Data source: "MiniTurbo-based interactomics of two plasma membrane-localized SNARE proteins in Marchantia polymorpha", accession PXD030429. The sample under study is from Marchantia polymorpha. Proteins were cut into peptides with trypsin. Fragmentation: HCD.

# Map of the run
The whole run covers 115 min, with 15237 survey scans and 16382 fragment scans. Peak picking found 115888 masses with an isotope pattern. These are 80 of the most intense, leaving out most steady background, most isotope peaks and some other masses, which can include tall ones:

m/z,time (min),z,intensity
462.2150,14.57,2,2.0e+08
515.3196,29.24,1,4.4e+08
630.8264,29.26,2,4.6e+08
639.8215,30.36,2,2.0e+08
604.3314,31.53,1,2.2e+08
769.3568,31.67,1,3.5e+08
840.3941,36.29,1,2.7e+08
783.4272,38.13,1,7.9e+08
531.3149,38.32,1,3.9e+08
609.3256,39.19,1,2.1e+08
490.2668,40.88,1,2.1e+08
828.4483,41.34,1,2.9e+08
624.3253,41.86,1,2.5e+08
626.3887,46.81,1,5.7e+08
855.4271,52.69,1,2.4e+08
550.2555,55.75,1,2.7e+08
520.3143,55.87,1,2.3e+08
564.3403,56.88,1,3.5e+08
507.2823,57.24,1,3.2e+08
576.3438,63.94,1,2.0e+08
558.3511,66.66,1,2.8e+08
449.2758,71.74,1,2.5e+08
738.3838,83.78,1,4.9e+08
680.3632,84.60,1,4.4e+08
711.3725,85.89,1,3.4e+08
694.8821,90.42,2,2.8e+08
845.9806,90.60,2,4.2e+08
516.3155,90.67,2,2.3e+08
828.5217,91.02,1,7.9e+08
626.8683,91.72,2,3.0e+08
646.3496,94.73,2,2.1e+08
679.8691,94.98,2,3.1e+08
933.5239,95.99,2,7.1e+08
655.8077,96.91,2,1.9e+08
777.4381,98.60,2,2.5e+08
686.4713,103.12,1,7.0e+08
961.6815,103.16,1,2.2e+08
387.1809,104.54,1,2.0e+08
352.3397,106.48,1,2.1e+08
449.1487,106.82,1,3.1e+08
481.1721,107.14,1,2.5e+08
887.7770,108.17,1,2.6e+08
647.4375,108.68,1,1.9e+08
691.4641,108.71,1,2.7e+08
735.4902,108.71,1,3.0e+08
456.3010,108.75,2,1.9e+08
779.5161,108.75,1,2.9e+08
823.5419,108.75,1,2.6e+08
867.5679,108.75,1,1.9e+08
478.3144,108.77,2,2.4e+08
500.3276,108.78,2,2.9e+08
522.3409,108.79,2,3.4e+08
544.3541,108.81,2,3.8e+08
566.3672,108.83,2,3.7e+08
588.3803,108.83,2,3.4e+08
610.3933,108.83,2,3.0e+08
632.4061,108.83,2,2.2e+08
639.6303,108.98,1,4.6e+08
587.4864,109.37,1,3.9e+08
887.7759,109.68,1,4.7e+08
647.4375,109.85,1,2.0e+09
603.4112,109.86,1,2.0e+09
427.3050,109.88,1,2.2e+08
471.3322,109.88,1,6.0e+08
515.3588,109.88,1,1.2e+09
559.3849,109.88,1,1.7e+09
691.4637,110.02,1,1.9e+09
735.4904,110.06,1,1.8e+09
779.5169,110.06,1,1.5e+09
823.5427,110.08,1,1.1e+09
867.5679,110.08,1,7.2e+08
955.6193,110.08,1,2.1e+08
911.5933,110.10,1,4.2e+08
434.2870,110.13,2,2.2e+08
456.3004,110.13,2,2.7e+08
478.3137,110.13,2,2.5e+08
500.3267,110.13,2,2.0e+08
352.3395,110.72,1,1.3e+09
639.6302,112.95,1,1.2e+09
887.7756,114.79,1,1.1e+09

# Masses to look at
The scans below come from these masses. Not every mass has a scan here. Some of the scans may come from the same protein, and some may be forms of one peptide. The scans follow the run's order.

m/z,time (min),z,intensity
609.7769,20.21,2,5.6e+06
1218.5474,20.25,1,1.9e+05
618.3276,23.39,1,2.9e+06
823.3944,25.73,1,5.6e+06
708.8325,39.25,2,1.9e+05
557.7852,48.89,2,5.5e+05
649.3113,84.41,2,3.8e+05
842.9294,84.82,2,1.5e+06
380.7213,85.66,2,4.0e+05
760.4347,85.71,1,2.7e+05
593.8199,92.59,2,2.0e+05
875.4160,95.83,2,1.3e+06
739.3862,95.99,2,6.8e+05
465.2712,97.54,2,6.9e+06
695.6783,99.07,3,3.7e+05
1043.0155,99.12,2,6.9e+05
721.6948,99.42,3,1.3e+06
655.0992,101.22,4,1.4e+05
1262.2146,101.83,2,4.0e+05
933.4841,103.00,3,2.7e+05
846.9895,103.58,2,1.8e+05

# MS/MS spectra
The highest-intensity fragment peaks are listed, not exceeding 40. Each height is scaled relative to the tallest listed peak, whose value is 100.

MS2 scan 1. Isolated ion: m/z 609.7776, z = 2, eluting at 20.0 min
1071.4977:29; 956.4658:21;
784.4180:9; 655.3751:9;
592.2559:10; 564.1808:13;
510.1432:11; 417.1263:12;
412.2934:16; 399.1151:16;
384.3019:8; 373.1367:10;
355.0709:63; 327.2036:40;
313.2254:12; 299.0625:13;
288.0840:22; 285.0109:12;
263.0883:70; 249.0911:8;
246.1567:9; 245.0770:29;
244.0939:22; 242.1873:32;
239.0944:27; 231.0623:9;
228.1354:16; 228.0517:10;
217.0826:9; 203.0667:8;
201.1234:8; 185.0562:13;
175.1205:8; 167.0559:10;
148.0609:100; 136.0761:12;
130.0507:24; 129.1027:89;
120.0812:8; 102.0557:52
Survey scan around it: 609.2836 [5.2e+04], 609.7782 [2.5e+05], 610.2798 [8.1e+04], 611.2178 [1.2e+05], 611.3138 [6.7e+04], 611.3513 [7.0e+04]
Rank 1: LKAVNEEGDDE
Est. probability: 99%
Also possible: none close
From: Large ribosomal subunit protein uL18 C-terminal eukaryotes domain-containing protein (AXG93_406s1560, A0A176VBC0)
Peak assignments:
1071.4977:29 <b10>; 956.4658:21 <b9>;
784.4180:9 <b7>; 655.3751:9 <b6>;
592.2559:10 <none>; 564.1808:13 <y5>;
510.1432:11 <none>; 417.1263:12 <y4-18>;
412.2934:16 <b4>; 399.1151:16 <none>;
384.3019:8 <none>; 373.1367:10 <internal-NEE>;
355.0709:63 <none>; 327.2036:40 <none>;
313.2254:12 <b3>; 299.0625:13 <none>;
288.0840:22 <internal-GDD>; 285.0109:12 <none>;
263.0883:70 <y2>; 249.0911:8 <none>;
246.1567:9 <none>; 245.0770:29 <y2-18>;
244.0939:22 <internal-NE>; 242.1873:32 <b2>;
239.0944:27 <none>; 231.0623:9 <internal-DD>;
228.1354:16 <none>; 228.0517:10 <none>;
217.0826:9 <none>; 203.0667:8 <internal-DD-28>;
201.1234:8 <none>; 185.0562:13 <none>;
175.1205:8 <none>; 167.0559:10 <none>;
148.0609:100 <y1>; 136.0761:12 <none>;
130.0507:24 <y1-18>; 129.1027:89 <none>;
120.0812:8 <none>; 102.0557:52 <immonium E>

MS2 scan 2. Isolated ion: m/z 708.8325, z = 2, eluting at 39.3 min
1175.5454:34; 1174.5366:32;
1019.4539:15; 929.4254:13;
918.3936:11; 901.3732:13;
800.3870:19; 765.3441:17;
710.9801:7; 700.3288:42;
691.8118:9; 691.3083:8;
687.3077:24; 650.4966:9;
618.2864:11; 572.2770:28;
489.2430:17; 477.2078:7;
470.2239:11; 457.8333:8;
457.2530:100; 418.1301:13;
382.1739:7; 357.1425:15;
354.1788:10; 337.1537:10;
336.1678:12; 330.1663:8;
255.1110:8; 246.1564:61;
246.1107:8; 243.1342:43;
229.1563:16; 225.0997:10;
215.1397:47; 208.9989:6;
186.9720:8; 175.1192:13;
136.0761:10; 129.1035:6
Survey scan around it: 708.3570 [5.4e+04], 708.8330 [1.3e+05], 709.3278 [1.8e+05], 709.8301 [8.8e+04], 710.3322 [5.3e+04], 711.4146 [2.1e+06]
Rank 1: LESGTELDDPANR
Est. probability: 99%
Also possible: none close
From: peroxidase (AXG93_1847s1510, A0A176VIS0)
Peak assignments:
1175.5454:34 <y11 isotope>; 1174.5366:32 <y11>;
1019.4539:15 <none>; 929.4254:13 <y8>;
918.3936:11 <none>; 901.3732:13 <none>;
800.3870:19 <y7>; 765.3441:17 <none>;
710.9801:7 <none>; 700.3288:42 <precursor-17^2>;
691.8118:9 <none>; 691.3083:8 <none>;
687.3077:24 <y6>; 650.4966:9 <none>;
618.2864:11 <none>; 572.2770:28 <y5>;
489.2430:17 <none>; 477.2078:7 <none>;
470.2239:11 <b5-18>; 457.8333:8 <none>;
457.2530:100 <y4>; 418.1301:13 <none>;
382.1739:7 <none>; 357.1425:15 <none>;
354.1788:10 <none>; 337.1537:10 <none>;
336.1678:12 <none>; 330.1663:8 <b3>;
255.1110:8 <none>; 246.1564:61 <none>;
246.1107:8 <internal-SGT>; 243.1342:43 <b2>;
229.1563:16 <none>; 225.0997:10 <none>;
215.1397:47 <a2>; 208.9989:6 <none>;
186.9720:8 <none>; 175.1192:13 <y1>;
136.0761:10 <none>; 129.1035:6 <none>

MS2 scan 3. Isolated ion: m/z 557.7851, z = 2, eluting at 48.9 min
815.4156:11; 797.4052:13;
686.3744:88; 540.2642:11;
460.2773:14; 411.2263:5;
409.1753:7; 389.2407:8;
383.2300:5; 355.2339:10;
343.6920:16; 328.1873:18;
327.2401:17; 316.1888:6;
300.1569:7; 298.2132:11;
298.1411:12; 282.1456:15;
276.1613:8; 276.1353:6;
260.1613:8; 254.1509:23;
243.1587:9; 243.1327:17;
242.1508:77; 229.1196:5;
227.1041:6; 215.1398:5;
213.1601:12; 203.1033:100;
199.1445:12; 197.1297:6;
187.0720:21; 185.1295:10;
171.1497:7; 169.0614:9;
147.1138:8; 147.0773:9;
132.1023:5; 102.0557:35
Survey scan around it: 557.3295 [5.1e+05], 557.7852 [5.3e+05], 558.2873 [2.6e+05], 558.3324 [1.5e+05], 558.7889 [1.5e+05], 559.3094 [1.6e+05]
Rank 1: EGLEPEALEK
Est. probability: 99%
Also possible: none close
From: Large ribosomal subunit protein uL18 C-terminal eukaryotes domain-containing protein (AXG93_406s1560, A0A176VBC0)
Peak assignments:
815.4156:11 <y7>; 797.4052:13 <y7-18>;
686.3744:88 <y6>; 540.2642:11 <internal-PEALE>;
460.2773:14 <y4>; 411.2263:5 <internal-PEAL>;
409.1753:7 <none>; 389.2407:8 <y3>;
383.2300:5 <none>; 355.2339:10 <none>;
343.6920:16 <y6^2>; 328.1873:18 <none>;
327.2401:17 <none>; 316.1888:6 <none>;
300.1569:7 <b3>; 298.2132:11 <none>;
298.1411:12 <internal-PEA>; 282.1456:15 <b3-18>;
276.1613:8 <none>; 276.1353:6 <none>;
260.1613:8 <none>; 254.1509:23 <none>;
243.1587:9 <none>; 243.1327:17 <none>;
242.1508:77 <none>; 229.1196:5 <none>;
227.1041:6 <none>; 215.1398:5 <none>;
213.1601:12 <none>; 203.1033:100 <none>;
199.1445:12 <none>; 197.1297:6 <none>;
187.0720:21 <b2>; 185.1295:10 <none>;
171.1497:7 <none>; 169.0614:9 <b2-18>;
147.1138:8 <y1>; 147.0773:9 <none>;
132.1023:5 <none>; 102.0557:35 <a1>

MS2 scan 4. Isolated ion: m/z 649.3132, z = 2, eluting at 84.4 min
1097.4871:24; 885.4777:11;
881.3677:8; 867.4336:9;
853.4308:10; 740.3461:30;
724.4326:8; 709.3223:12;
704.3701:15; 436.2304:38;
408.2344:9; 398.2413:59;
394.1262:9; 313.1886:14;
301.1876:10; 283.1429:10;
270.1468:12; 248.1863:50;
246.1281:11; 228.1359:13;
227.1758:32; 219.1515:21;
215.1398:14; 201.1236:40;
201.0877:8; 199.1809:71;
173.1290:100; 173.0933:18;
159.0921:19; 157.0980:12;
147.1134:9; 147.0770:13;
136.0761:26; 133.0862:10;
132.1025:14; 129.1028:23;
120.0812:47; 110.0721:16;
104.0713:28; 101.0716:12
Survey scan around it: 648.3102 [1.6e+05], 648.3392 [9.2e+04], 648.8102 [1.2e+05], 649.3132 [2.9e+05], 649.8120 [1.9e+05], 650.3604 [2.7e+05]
Rank 1: TVDDYFAQNPK
Est. probability: 50%
Also possible: none close
From: Zn-dependent PLC domain-containing protein (AXG93_3242s1490, A0A176WK08), if the peptide is right
Peak assignments:
1097.4871:24 <y9>; 885.4777:11 <none>;
881.3677:8 <none>; 867.4336:9 <y7>;
853.4308:10 <none>; 740.3461:30 <none>;
724.4326:8 <none>; 709.3223:12 <none>;
704.3701:15 <y6>; 436.2304:38 <none>;
408.2344:9 <none>; 398.2413:59 <none>;
394.1262:9 <internal-DDY>; 313.1886:14 <none>;
301.1876:10 <none>; 283.1429:10 <none>;
270.1468:12 <none>; 248.1863:50 <none>;
246.1281:11 <none>; 228.1359:13 <none>;
227.1758:32 <none>; 219.1515:21 <none>;
215.1398:14 <none>; 201.1236:40 <b2>;
201.0877:8 <none>; 199.1809:71 <none>;
173.1290:100 <a2>; 173.0933:18 <none>;
159.0921:19 <none>; 157.0980:12 <none>;
147.1134:9 <y1>; 147.0770:13 <none>;
136.0761:26 <immonium Y>; 133.0862:10 <none>;
132.1025:14 <none>; 129.1028:23 <y1-18>;
120.0812:47 <immonium F>; 110.0721:16 <none>;
104.0713:28 <none>; 101.0716:12 <immonium Q>

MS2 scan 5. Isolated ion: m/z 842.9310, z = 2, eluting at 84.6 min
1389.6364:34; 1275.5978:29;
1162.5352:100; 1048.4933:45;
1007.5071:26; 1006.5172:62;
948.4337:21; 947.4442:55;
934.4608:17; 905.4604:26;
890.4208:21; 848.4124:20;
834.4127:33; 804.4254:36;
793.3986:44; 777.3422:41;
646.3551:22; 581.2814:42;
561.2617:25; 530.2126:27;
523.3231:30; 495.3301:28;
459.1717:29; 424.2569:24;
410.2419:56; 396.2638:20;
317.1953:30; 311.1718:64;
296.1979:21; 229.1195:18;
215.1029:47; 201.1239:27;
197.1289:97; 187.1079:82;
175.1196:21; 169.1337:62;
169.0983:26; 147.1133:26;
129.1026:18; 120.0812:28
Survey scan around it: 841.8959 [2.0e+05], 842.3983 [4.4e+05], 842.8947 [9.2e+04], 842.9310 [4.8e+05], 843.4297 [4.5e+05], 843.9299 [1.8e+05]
Rank 1: VPVNINTGITDEDAAR
Est. probability: 99%
Also possible: none close
From: Succinate--CoA ligase [ADP-forming] subunit beta, mitochondrial (AXG93_1923s1180, A0A176VDU7)
Peak assignments:
1389.6364:34 <none>; 1275.5978:29 <y12>;
1162.5352:100 <y11>; 1048.4933:45 <y10>;
1007.5071:26 <none>; 1006.5172:62 <none>;
948.4337:21 <none>; 947.4442:55 <y9>;
934.4608:17 <none>; 905.4604:26 <none>;
890.4208:21 <y8>; 848.4124:20 <none>;
834.4127:33 <precursor-17^2>; 804.4254:36 <none>;
793.3986:44 <y15^2>; 777.3422:41 <y7>;
646.3551:22 <none>; 581.2814:42 <none>;
561.2617:25 <y5>; 530.2126:27 <none>;
523.3231:30 <b5>; 495.3301:28 <a5>;
459.1717:29 <none>; 424.2569:24 <internal-PVNI>;
410.2419:56 <b4>; 396.2638:20 <none>;
317.1953:30 <y3>; 311.1718:64 <internal-PVN>;
296.1979:21 <b3>; 229.1195:18 <none>;
215.1029:47 <none>; 201.1239:27 <none>;
197.1289:97 <b2>; 187.1079:82 <none>;
175.1196:21 <y1>; 169.1337:62 <a2>;
169.0983:26 <none>; 147.1133:26 <none>;
129.1026:18 <none>; 120.0812:28 <none>

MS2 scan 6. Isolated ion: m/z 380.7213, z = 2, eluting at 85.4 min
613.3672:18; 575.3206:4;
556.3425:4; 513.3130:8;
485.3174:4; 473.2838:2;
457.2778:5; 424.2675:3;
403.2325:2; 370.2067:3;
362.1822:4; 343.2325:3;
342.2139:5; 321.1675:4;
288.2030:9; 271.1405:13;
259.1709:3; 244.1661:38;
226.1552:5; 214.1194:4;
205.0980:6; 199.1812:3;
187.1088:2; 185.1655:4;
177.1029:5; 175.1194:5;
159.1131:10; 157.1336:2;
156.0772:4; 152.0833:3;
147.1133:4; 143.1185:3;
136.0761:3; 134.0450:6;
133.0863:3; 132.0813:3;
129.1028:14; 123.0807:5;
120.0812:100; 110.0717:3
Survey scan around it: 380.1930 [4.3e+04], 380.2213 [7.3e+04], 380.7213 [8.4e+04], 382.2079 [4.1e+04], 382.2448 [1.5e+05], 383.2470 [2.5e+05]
Rank 1: FGVNVPK
Est. probability: 99%
Also possible: none close
From: Succinate--CoA ligase [ADP-forming] subunit beta, mitochondrial (AXG93_1923s1180, A0A176VDU7)
Peak assignments:
613.3672:18 <y6>; 575.3206:4 <none>;
556.3425:4 <y5>; 513.3130:8 <none>;
485.3174:4 <none>; 473.2838:2 <none>;
457.2778:5 <y4>; 424.2675:3 <none>;
403.2325:2 <none>; 370.2067:3 <internal-GVNV>;
362.1822:4 <none>; 343.2325:3 <y3>;
342.2139:5 <none>; 321.1675:4 <none>;
288.2030:9 <none>; 271.1405:13 <internal-GVN>;
259.1709:3 <none>; 244.1661:38 <y2>;
226.1552:5 <y2-18>; 214.1194:4 <internal-VN>;
205.0980:6 <b2>; 199.1812:3 <none>;
187.1088:2 <none>; 185.1655:4 <none>;
177.1029:5 <a2>; 175.1194:5 <none>;
159.1131:10 <none>; 157.1336:2 <none>;
156.0772:4 <none>; 152.0833:3 <none>;
147.1133:4 <y1>; 143.1185:3 <none>;
136.0761:3 <none>; 134.0450:6 <none>;
133.0863:3 <none>; 132.0813:3 <none>;
129.1028:14 <y1-18>; 123.0807:5 <none>;
120.0812:100 <immonium F>; 110.0717:3 <none>

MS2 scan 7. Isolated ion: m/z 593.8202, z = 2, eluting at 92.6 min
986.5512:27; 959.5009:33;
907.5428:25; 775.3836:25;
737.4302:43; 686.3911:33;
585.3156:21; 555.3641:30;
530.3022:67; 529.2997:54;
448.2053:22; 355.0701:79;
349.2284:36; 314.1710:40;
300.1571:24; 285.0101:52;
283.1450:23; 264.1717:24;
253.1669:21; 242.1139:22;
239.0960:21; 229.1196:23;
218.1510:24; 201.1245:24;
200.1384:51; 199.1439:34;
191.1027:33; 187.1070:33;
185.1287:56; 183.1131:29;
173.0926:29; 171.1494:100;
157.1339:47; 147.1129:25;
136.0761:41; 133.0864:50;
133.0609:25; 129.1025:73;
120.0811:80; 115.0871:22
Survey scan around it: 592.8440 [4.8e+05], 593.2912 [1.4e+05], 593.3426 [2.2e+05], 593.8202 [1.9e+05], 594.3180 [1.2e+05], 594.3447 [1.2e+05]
Rank 1: QVALDLVDDAK
Est. probability: 90%
Also possible: none close
From: peroxidase (AXG93_1847s1510, A0A176VIS0)
Peak assignments:
986.5512:27 <none>; 959.5009:33 <y9>;
907.5428:25 <none>; 775.3836:25 <y7>;
737.4302:43 <none>; 686.3911:33 <none>;
585.3156:21 <precursor-17^2>; 555.3641:30 <none>;
530.3022:67 <none>; 529.2997:54 <none>;
448.2053:22 <y4>; 355.0701:79 <none>;
349.2284:36 <none>; 314.1710:40 <none>;
300.1571:24 <none>; 285.0101:52 <none>;
283.1450:23 <none>; 264.1717:24 <none>;
253.1669:21 <none>; 242.1139:22 <none>;
239.0960:21 <none>; 229.1196:23 <none>;
218.1510:24 <y2>; 201.1245:24 <y2-17>;
200.1384:51 <a2>; 199.1439:34 <none>;
191.1027:33 <none>; 187.1070:33 <none>;
185.1287:56 <none>; 183.1131:29 <none>;
173.0926:29 <none>; 171.1494:100 <none>;
157.1339:47 <none>; 147.1129:25 <y1>;
136.0761:41 <none>; 133.0864:50 <none>;
133.0609:25 <none>; 129.1025:73 <y1-18>;
120.0811:80 <none>; 115.0871:22 <none>

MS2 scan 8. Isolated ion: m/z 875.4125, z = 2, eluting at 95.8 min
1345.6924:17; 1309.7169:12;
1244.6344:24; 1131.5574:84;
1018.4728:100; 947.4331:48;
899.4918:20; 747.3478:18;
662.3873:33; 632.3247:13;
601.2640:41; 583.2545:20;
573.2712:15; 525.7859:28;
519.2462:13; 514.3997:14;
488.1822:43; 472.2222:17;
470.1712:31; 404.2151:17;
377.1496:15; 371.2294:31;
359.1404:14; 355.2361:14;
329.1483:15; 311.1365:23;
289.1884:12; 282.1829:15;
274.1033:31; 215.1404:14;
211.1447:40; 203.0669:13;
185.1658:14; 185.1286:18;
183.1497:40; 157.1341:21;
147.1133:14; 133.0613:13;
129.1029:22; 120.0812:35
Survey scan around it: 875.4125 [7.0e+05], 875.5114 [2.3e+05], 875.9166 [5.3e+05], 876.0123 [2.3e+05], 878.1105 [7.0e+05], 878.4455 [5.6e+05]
Rank 1: ESGMTIIAAEDLDDAAK
Est. probability: 99%
Also possible: none close
From: Succinate--CoA ligase [ADP-forming] subunit beta, mitochondrial (AXG93_1923s1180, A0A176VDU7)
Peak assignments:
1345.6924:17 <y13>; 1309.7169:12 <none>;
1244.6344:24 <y12>; 1131.5574:84 <y11>;
1018.4728:100 <y10>; 947.4331:48 <y9>;
899.4918:20 <none>; 747.3478:18 <y7>;
662.3873:33 <none>; 632.3247:13 <y6>;
601.2640:41 <b6-18>; 583.2545:20 <none>;
573.2712:15 <none>; 525.7859:28 <none>;
519.2462:13 <y5>; 514.3997:14 <none>;
488.1822:43 <b5-18>; 472.2222:17 <none>;
470.1712:31 <none>; 404.2151:17 <y4>;
377.1496:15 <internal-SGMT>; 371.2294:31 <none>;
359.1404:14 <none>; 355.2361:14 <none>;
329.1483:15 <none>; 311.1365:23 <none>;
289.1884:12 <y3>; 282.1829:15 <none>;
274.1033:31 <b3>; 215.1404:14 <internal-TI>;
211.1447:40 <none>; 203.0669:13 <none>;
185.1658:14 <none>; 185.1286:18 <internal-IA>;
183.1497:40 <none>; 157.1341:21 <internal-IA-28>;
147.1133:14 <y1>; 133.0613:13 <none>;
129.1029:22 <y1-18>; 120.0812:35 <none>

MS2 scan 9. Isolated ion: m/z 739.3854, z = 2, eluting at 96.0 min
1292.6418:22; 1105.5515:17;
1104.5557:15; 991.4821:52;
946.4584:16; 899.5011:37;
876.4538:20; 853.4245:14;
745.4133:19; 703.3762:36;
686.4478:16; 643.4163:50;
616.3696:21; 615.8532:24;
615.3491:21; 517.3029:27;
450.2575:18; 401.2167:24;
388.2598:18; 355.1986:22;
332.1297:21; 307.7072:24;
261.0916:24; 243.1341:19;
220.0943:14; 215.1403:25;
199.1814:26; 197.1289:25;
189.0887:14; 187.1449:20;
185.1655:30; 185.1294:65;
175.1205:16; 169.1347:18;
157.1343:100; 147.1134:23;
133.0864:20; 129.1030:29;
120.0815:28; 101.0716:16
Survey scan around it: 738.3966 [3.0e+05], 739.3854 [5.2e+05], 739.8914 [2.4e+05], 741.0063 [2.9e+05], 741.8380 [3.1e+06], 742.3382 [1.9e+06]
Rank 1: unassigned

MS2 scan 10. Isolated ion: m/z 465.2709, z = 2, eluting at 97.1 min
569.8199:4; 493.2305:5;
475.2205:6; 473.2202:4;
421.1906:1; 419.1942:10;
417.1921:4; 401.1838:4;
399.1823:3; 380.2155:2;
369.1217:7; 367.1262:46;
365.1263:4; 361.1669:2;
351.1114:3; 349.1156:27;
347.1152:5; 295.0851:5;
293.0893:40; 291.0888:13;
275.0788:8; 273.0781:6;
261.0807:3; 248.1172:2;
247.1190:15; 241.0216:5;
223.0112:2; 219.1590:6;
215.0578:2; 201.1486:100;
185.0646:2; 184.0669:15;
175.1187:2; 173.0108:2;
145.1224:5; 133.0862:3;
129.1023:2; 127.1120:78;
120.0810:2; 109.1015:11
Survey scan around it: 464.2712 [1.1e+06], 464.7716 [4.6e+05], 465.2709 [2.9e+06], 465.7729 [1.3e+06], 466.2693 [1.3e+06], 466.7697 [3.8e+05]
Rank 1: no peptide assigned

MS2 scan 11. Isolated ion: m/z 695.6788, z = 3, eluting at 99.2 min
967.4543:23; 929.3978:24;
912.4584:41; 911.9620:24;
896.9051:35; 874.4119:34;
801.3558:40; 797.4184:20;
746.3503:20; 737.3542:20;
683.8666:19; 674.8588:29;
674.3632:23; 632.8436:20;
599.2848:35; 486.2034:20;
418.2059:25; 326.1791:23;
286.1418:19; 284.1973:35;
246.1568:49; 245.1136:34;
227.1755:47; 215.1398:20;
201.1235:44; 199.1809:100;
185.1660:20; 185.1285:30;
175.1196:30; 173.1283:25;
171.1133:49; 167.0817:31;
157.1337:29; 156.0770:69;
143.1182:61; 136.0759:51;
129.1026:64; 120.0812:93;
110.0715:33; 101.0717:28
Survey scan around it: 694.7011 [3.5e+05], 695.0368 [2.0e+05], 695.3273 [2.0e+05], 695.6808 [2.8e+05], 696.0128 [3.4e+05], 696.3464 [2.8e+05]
Rank 1: GILGYTEDAVVSSDFIGDAR
Est. probability: 90%
Also possible: none close
From: Glyceraldehyde-3-phosphate dehydrogenase (Mp_6g02290, A0AAF6BMP3)
Peak assignments:
967.4543:23 <y9>; 929.3978:24 <none>;
912.4584:41 <none>; 911.9620:24 <none>;
896.9051:35 <none>; 874.4119:34 <none>;
801.3558:40 <none>; 797.4184:20 <none>;
746.3503:20 <none>; 737.3542:20 <none>;
683.8666:19 <none>; 674.8588:29 <none>;
674.3632:23 <none>; 632.8436:20 <none>;
599.2848:35 <none>; 486.2034:20 <none>;
418.2059:25 <y4>; 326.1791:23 <none>;
286.1418:19 <internal-DAV>; 284.1973:35 <b3>;
246.1568:49 <y2>; 245.1136:34 <none>;
227.1755:47 <none>; 215.1398:20 <none>;
201.1235:44 <none>; 199.1809:100 <none>;
185.1660:20 <none>; 185.1285:30 <none>;
175.1196:30 <y1>; 173.1283:25 <none>;
171.1133:49 <b2>; 167.0817:31 <none>;
157.1337:29 <none>; 156.0770:69 <none>;
143.1182:61 <a2>; 136.0759:51 <immonium Y>;
129.1026:64 <none>; 120.0812:93 <immonium F>;
110.0715:33 <none>; 101.0717:28 <none>

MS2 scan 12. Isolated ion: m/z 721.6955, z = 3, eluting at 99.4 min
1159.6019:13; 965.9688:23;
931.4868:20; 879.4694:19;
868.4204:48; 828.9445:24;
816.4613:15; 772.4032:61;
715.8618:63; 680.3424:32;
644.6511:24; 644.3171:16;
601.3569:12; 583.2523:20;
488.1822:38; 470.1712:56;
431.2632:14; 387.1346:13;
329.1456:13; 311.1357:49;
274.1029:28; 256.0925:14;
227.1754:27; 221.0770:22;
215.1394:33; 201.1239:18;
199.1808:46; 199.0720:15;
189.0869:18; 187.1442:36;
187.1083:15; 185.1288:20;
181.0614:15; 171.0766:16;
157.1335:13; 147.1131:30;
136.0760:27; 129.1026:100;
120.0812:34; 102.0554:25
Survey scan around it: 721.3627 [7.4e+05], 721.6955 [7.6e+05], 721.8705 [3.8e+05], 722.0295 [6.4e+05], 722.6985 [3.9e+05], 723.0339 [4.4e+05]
Rank 1: ESGMTIIAAEDLDDAAKNAVK isolated at M+1
Est. probability: 99%
Also possible: none close
From: Succinate--CoA ligase [ADP-forming] subunit beta, mitochondrial (AXG93_1923s1180, A0A176VDU7)
Peak assignments:
1159.6019:13 <y11>; 965.9688:23 <none>;
931.4868:20 <y9>; 879.4694:19 <y17^2>;
868.4204:48 <none>; 828.9445:24 <y16^2>;
816.4613:15 <y8>; 772.4032:61 <y15^2>;
715.8618:63 <y14^2>; 680.3424:32 <y13^2>;
644.6511:24 <none>; 644.3171:16 <none>;
601.3569:12 <none>; 583.2523:20 <none>;
488.1822:38 <b5-18>; 470.1712:56 <none>;
431.2632:14 <y4>; 387.1346:13 <b4-18>;
329.1456:13 <none>; 311.1357:49 <none>;
274.1029:28 <b3>; 256.0925:14 <b3-18>;
227.1754:27 <none>; 221.0770:22 <none>;
215.1394:33 <none>; 201.1239:18 <none>;
199.1808:46 <none>; 199.0720:15 <b2-18>;
189.0869:18 <a2>; 187.1442:36 <none>;
187.1083:15 <none>; 185.1288:20 <none>;
181.0614:15 <none>; 171.0766:16 <none>;
157.1335:13 <none>; 147.1131:30 <y1>;
136.0760:27 <none>; 129.1026:100 <y1-18>;
120.0812:34 <none>; 102.0554:25 <a1>

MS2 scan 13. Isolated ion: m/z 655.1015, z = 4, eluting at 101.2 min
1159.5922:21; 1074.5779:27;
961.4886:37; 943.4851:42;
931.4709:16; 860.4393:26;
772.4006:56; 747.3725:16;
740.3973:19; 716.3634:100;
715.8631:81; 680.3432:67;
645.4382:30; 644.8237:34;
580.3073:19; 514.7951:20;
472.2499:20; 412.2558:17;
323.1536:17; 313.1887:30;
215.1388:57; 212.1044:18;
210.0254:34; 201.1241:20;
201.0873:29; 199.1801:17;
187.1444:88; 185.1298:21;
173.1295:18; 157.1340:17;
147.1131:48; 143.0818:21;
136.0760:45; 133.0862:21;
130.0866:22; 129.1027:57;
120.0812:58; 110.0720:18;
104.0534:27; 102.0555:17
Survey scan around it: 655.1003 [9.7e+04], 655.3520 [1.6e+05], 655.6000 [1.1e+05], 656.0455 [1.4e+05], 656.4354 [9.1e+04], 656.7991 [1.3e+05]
Rank 1: TILKESGMTIIAAEDLDDAAKNAVK
Est. probability: 90%
Also possible: none close
From: Succinate--CoA ligase [ADP-forming] subunit beta, mitochondrial (AXG93_1923s1180, A0A176VDU7)
Peak assignments:
1159.5922:21 <y11>; 1074.5779:27 <b10>;
961.4886:37 <b9>; 943.4851:42 <b9-18>;
931.4709:16 <y9>; 860.4393:26 <b8>;
772.4006:56 <y15^2>; 747.3725:16 <none>;
740.3973:19 <none>; 716.3634:100 <y14^2 isotope>;
715.8631:81 <y14^2>; 680.3432:67 <y13^2>;
645.4382:30 <none>; 644.8237:34 <y12^2>;
580.3073:19 <y11^2>; 514.7951:20 <none>;
472.2499:20 <b9-18^2>; 412.2558:17 <none>;
323.1536:17 <none>; 313.1887:30 <none>;
215.1388:57 <b2>; 212.1044:18 <none>;
210.0254:34 <none>; 201.1241:20 <none>;
201.0873:29 <internal-AE>; 199.1801:17 <none>;
187.1444:88 <a2>; 185.1298:21 <internal-IA>;
173.1295:18 <none>; 157.1340:17 <internal-IA-28>;
147.1131:48 <y1>; 143.0818:21 <internal-AA>;
136.0760:45 <none>; 133.0862:21 <none>;
130.0866:22 <y1-17>; 129.1027:57 <y1-18>;
120.0812:58 <none>; 110.0720:18 <none>;
104.0534:27 <immonium M>; 102.0555:17 <immonium E>

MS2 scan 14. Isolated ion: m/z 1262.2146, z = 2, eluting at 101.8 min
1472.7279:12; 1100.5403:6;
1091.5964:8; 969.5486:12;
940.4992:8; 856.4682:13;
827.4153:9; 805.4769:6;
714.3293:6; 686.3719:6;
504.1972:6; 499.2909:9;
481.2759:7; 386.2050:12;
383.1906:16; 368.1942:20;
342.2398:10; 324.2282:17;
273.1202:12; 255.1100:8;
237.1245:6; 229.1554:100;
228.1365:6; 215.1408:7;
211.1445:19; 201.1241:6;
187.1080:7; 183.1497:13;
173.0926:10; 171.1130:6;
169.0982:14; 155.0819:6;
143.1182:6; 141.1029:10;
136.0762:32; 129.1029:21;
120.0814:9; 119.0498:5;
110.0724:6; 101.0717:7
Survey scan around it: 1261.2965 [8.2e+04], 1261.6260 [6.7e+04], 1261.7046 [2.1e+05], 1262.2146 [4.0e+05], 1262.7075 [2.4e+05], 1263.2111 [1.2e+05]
Rank 1: no confident match

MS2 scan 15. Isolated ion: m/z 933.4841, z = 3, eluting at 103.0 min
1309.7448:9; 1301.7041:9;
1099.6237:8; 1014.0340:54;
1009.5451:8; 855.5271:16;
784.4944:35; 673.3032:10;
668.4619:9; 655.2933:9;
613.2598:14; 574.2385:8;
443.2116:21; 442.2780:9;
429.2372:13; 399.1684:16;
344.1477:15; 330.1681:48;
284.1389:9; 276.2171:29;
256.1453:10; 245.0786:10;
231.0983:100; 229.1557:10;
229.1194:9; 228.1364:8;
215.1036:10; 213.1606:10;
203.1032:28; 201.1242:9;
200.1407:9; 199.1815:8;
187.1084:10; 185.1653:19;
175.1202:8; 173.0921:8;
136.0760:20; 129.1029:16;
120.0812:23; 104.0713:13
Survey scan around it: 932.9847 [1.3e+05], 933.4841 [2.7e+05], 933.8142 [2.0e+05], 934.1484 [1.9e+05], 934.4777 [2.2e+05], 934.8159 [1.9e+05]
Rank 1: TEVVDEVPWDVDLSDMLAPAIDKIK
Est. probability: 90%
Also possible: none close
From: Uncharacterized protein (AXG93_1278s1120, A0A176WS35)
Peak assignments:
1309.7448:9 <none>; 1301.7041:9 <y12>;
1099.6237:8 <none>; 1014.0340:54 <y18^2>;
1009.5451:8 <none>; 855.5271:16 <y8>;
784.4944:35 <y7>; 673.3032:10 <b6>;
668.4619:9 <none>; 655.2933:9 <b6-18>;
613.2598:14 <internal-PWDVD>; 574.2385:8 <none>;
443.2116:21 <internal-EVVD>; 442.2780:9 <none>;
429.2372:13 <b4>; 399.1684:16 <internal-PWD>;
344.1477:15 <internal-VDE>; 330.1681:48 <b3>;
284.1389:9 <internal-PW>; 276.2171:29 <none>;
256.1453:10 <internal-PW-28>; 245.0786:10 <internal-DE>;
231.0983:100 <b2>; 229.1557:10 <none>;
229.1194:9 <internal-EV>; 228.1364:8 <none>;
215.1036:10 <internal-VD>; 213.1606:10 <none>;
203.1032:28 <a2>; 201.1242:9 <internal-LS>;
200.1407:9 <none>; 199.1815:8 <none>;
187.1084:10 <internal-VD-28>; 185.1653:19 <none>;
175.1202:8 <none>; 173.0921:8 <none>;
136.0760:20 <none>; 129.1029:16 <y1-18>;
120.0812:23 <none>; 104.0713:13 <none>

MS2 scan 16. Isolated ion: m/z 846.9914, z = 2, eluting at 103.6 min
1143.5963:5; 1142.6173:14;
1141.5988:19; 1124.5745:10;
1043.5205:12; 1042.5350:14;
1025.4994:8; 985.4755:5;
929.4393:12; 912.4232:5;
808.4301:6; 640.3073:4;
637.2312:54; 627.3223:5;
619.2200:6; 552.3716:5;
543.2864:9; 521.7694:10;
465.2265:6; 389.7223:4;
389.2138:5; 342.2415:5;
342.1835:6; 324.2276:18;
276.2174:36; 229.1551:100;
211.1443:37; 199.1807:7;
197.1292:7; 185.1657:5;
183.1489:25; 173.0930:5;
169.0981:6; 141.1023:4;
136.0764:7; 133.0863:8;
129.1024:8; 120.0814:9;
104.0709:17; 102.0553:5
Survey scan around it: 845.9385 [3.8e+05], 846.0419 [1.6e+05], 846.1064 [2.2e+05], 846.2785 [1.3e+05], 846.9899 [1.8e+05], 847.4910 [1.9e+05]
Rank 1: QSVTHSFAALVPLLPL
Est. probability: 85%
Also possible: none close
From: TATA-binding protein-associated factor BTAF1 (Mp_6g18490, A0AAF6BTF4)
Peak assignments:
1143.5963:5 <none>; 1142.6173:14 <none>;
1141.5988:19 <b11>; 1124.5745:10 <b11-17>;
1043.5205:12 <none>; 1042.5350:14 <b10>;
1025.4994:8 <b10-17>; 985.4755:5 <none>;
929.4393:12 <b9>; 912.4232:5 <b9-17>;
808.4301:6 <none>; 640.3073:4 <b6>;
637.2312:54 <none>; 627.3223:5 <none>;
619.2200:6 <none>; 552.3716:5 <y5>;
543.2864:9 <none>; 521.7694:10 <b10^2>;
465.2265:6 <b9^2>; 389.7223:4 <none>;
389.2138:5 <none>; 342.2415:5 <y3>;
342.1835:6 <none>; 324.2276:18 <y3-18>;
276.2174:36 <none>; 229.1551:100 <y2>;
211.1443:37 <y2-18>; 199.1807:7 <none>;
197.1292:7 <none>; 185.1657:5 <none>;
183.1489:25 <none>; 173.0930:5 <none>;
169.0981:6 <none>; 141.1023:4 <none>;
136.0764:7 <none>; 133.0863:8 <none>;
129.1024:8 <none>; 120.0814:9 <immonium F>;
104.0709:17 <none>; 102.0553:5 <none>

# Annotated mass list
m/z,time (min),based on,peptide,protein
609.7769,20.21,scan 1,LKAVNEEGDDE,Large ribosomal subunit protein uL18 C-terminal eukaryotes domain-containing protein (A0A176VBC0)
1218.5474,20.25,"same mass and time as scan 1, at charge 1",LKAVNEEGDDE,Large ribosomal subunit protein uL18 C-terminal eukaryotes domain-containing protein (A0A176VBC0)
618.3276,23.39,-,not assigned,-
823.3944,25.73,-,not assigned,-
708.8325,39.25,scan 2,LESGTELDDPANR,peroxidase (A0A176VIS0)
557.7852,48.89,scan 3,EGLEPEALEK,Large ribosomal subunit protein uL18 C-terminal eukaryotes domain-containing protein (A0A176VBC0)
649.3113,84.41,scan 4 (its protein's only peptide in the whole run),TVDDYFAQNPK (only a guess),"Zn-dependent PLC domain-containing protein (A0A176WK08), if the peptide is right (rests on one peptide)"
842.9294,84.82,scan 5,VPVNINTGITDEDAAR,"Succinate--CoA ligase [ADP-forming] subunit beta, mitochondrial (A0A176VDU7)"
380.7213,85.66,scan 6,FGVNVPK,"Succinate--CoA ligase [ADP-forming] subunit beta, mitochondrial (A0A176VDU7)"
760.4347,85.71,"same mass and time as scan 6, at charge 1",FGVNVPK,"Succinate--CoA ligase [ADP-forming] subunit beta, mitochondrial (A0A176VDU7)"
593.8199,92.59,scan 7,QVALDLVDDAK,peroxidase (A0A176VIS0)
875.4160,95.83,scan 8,ESGMTIIAAEDLDDAAK,"Succinate--CoA ligase [ADP-forming] subunit beta, mitochondrial (A0A176VDU7)"
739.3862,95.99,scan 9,not assigned,-
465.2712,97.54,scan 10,not assigned,-
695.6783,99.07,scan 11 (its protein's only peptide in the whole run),GILGYTEDAVVSSDFIGDAR,Glyceraldehyde-3-phosphate dehydrogenase (A0AAF6BMP3) (rests on one peptide)
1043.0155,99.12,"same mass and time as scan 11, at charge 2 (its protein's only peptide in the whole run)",GILGYTEDAVVSSDFIGDAR,Glyceraldehyde-3-phosphate dehydrogenase (A0AAF6BMP3) (rests on one peptide)
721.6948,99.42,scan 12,ESGMTIIAAEDLDDAAKNAVK isolated at M+1,"Succinate--CoA ligase [ADP-forming] subunit beta, mitochondrial (A0A176VDU7)"
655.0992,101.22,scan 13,TILKESGMTIIAAEDLDDAAKNAVK,"Succinate--CoA ligase [ADP-forming] subunit beta, mitochondrial (A0A176VDU7)"
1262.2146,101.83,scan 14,not assigned,-
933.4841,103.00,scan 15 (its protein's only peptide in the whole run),TEVVDEVPWDVDLSDMLAPAIDKIK,Uncharacterized protein (A0A176WS35) (rests on one peptide)
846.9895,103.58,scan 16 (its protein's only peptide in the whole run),QSVTHSFAALVPLLPL,TATA-binding protein-associated factor BTAF1 (A0AAF6BTF4) (rests on one peptide)

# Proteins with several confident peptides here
- Scans 1 and 3: 2 peptides of Large ribosomal subunit protein uL18 C-terminal eukaryotes domain-containing protein (AXG93_406s1560, A0A176VBC0). These scans cover residues 252-261 and 308-318 of its 318 residues.
- Scans 2 and 7: 2 peptides of peroxidase (AXG93_1847s1510, A0A176VIS0). These scans cover residues 221-233 and 237-247 of its 481 residues.
- Scans 5, 6, 8, 12 and 13: 5 peptides of Succinate--CoA ligase [ADP-forming] subunit beta, mitochondrial (AXG93_1923s1180, A0A176VDU7). These scans cover residues 57-63, 197-212 and 409-433 of its 491 residues.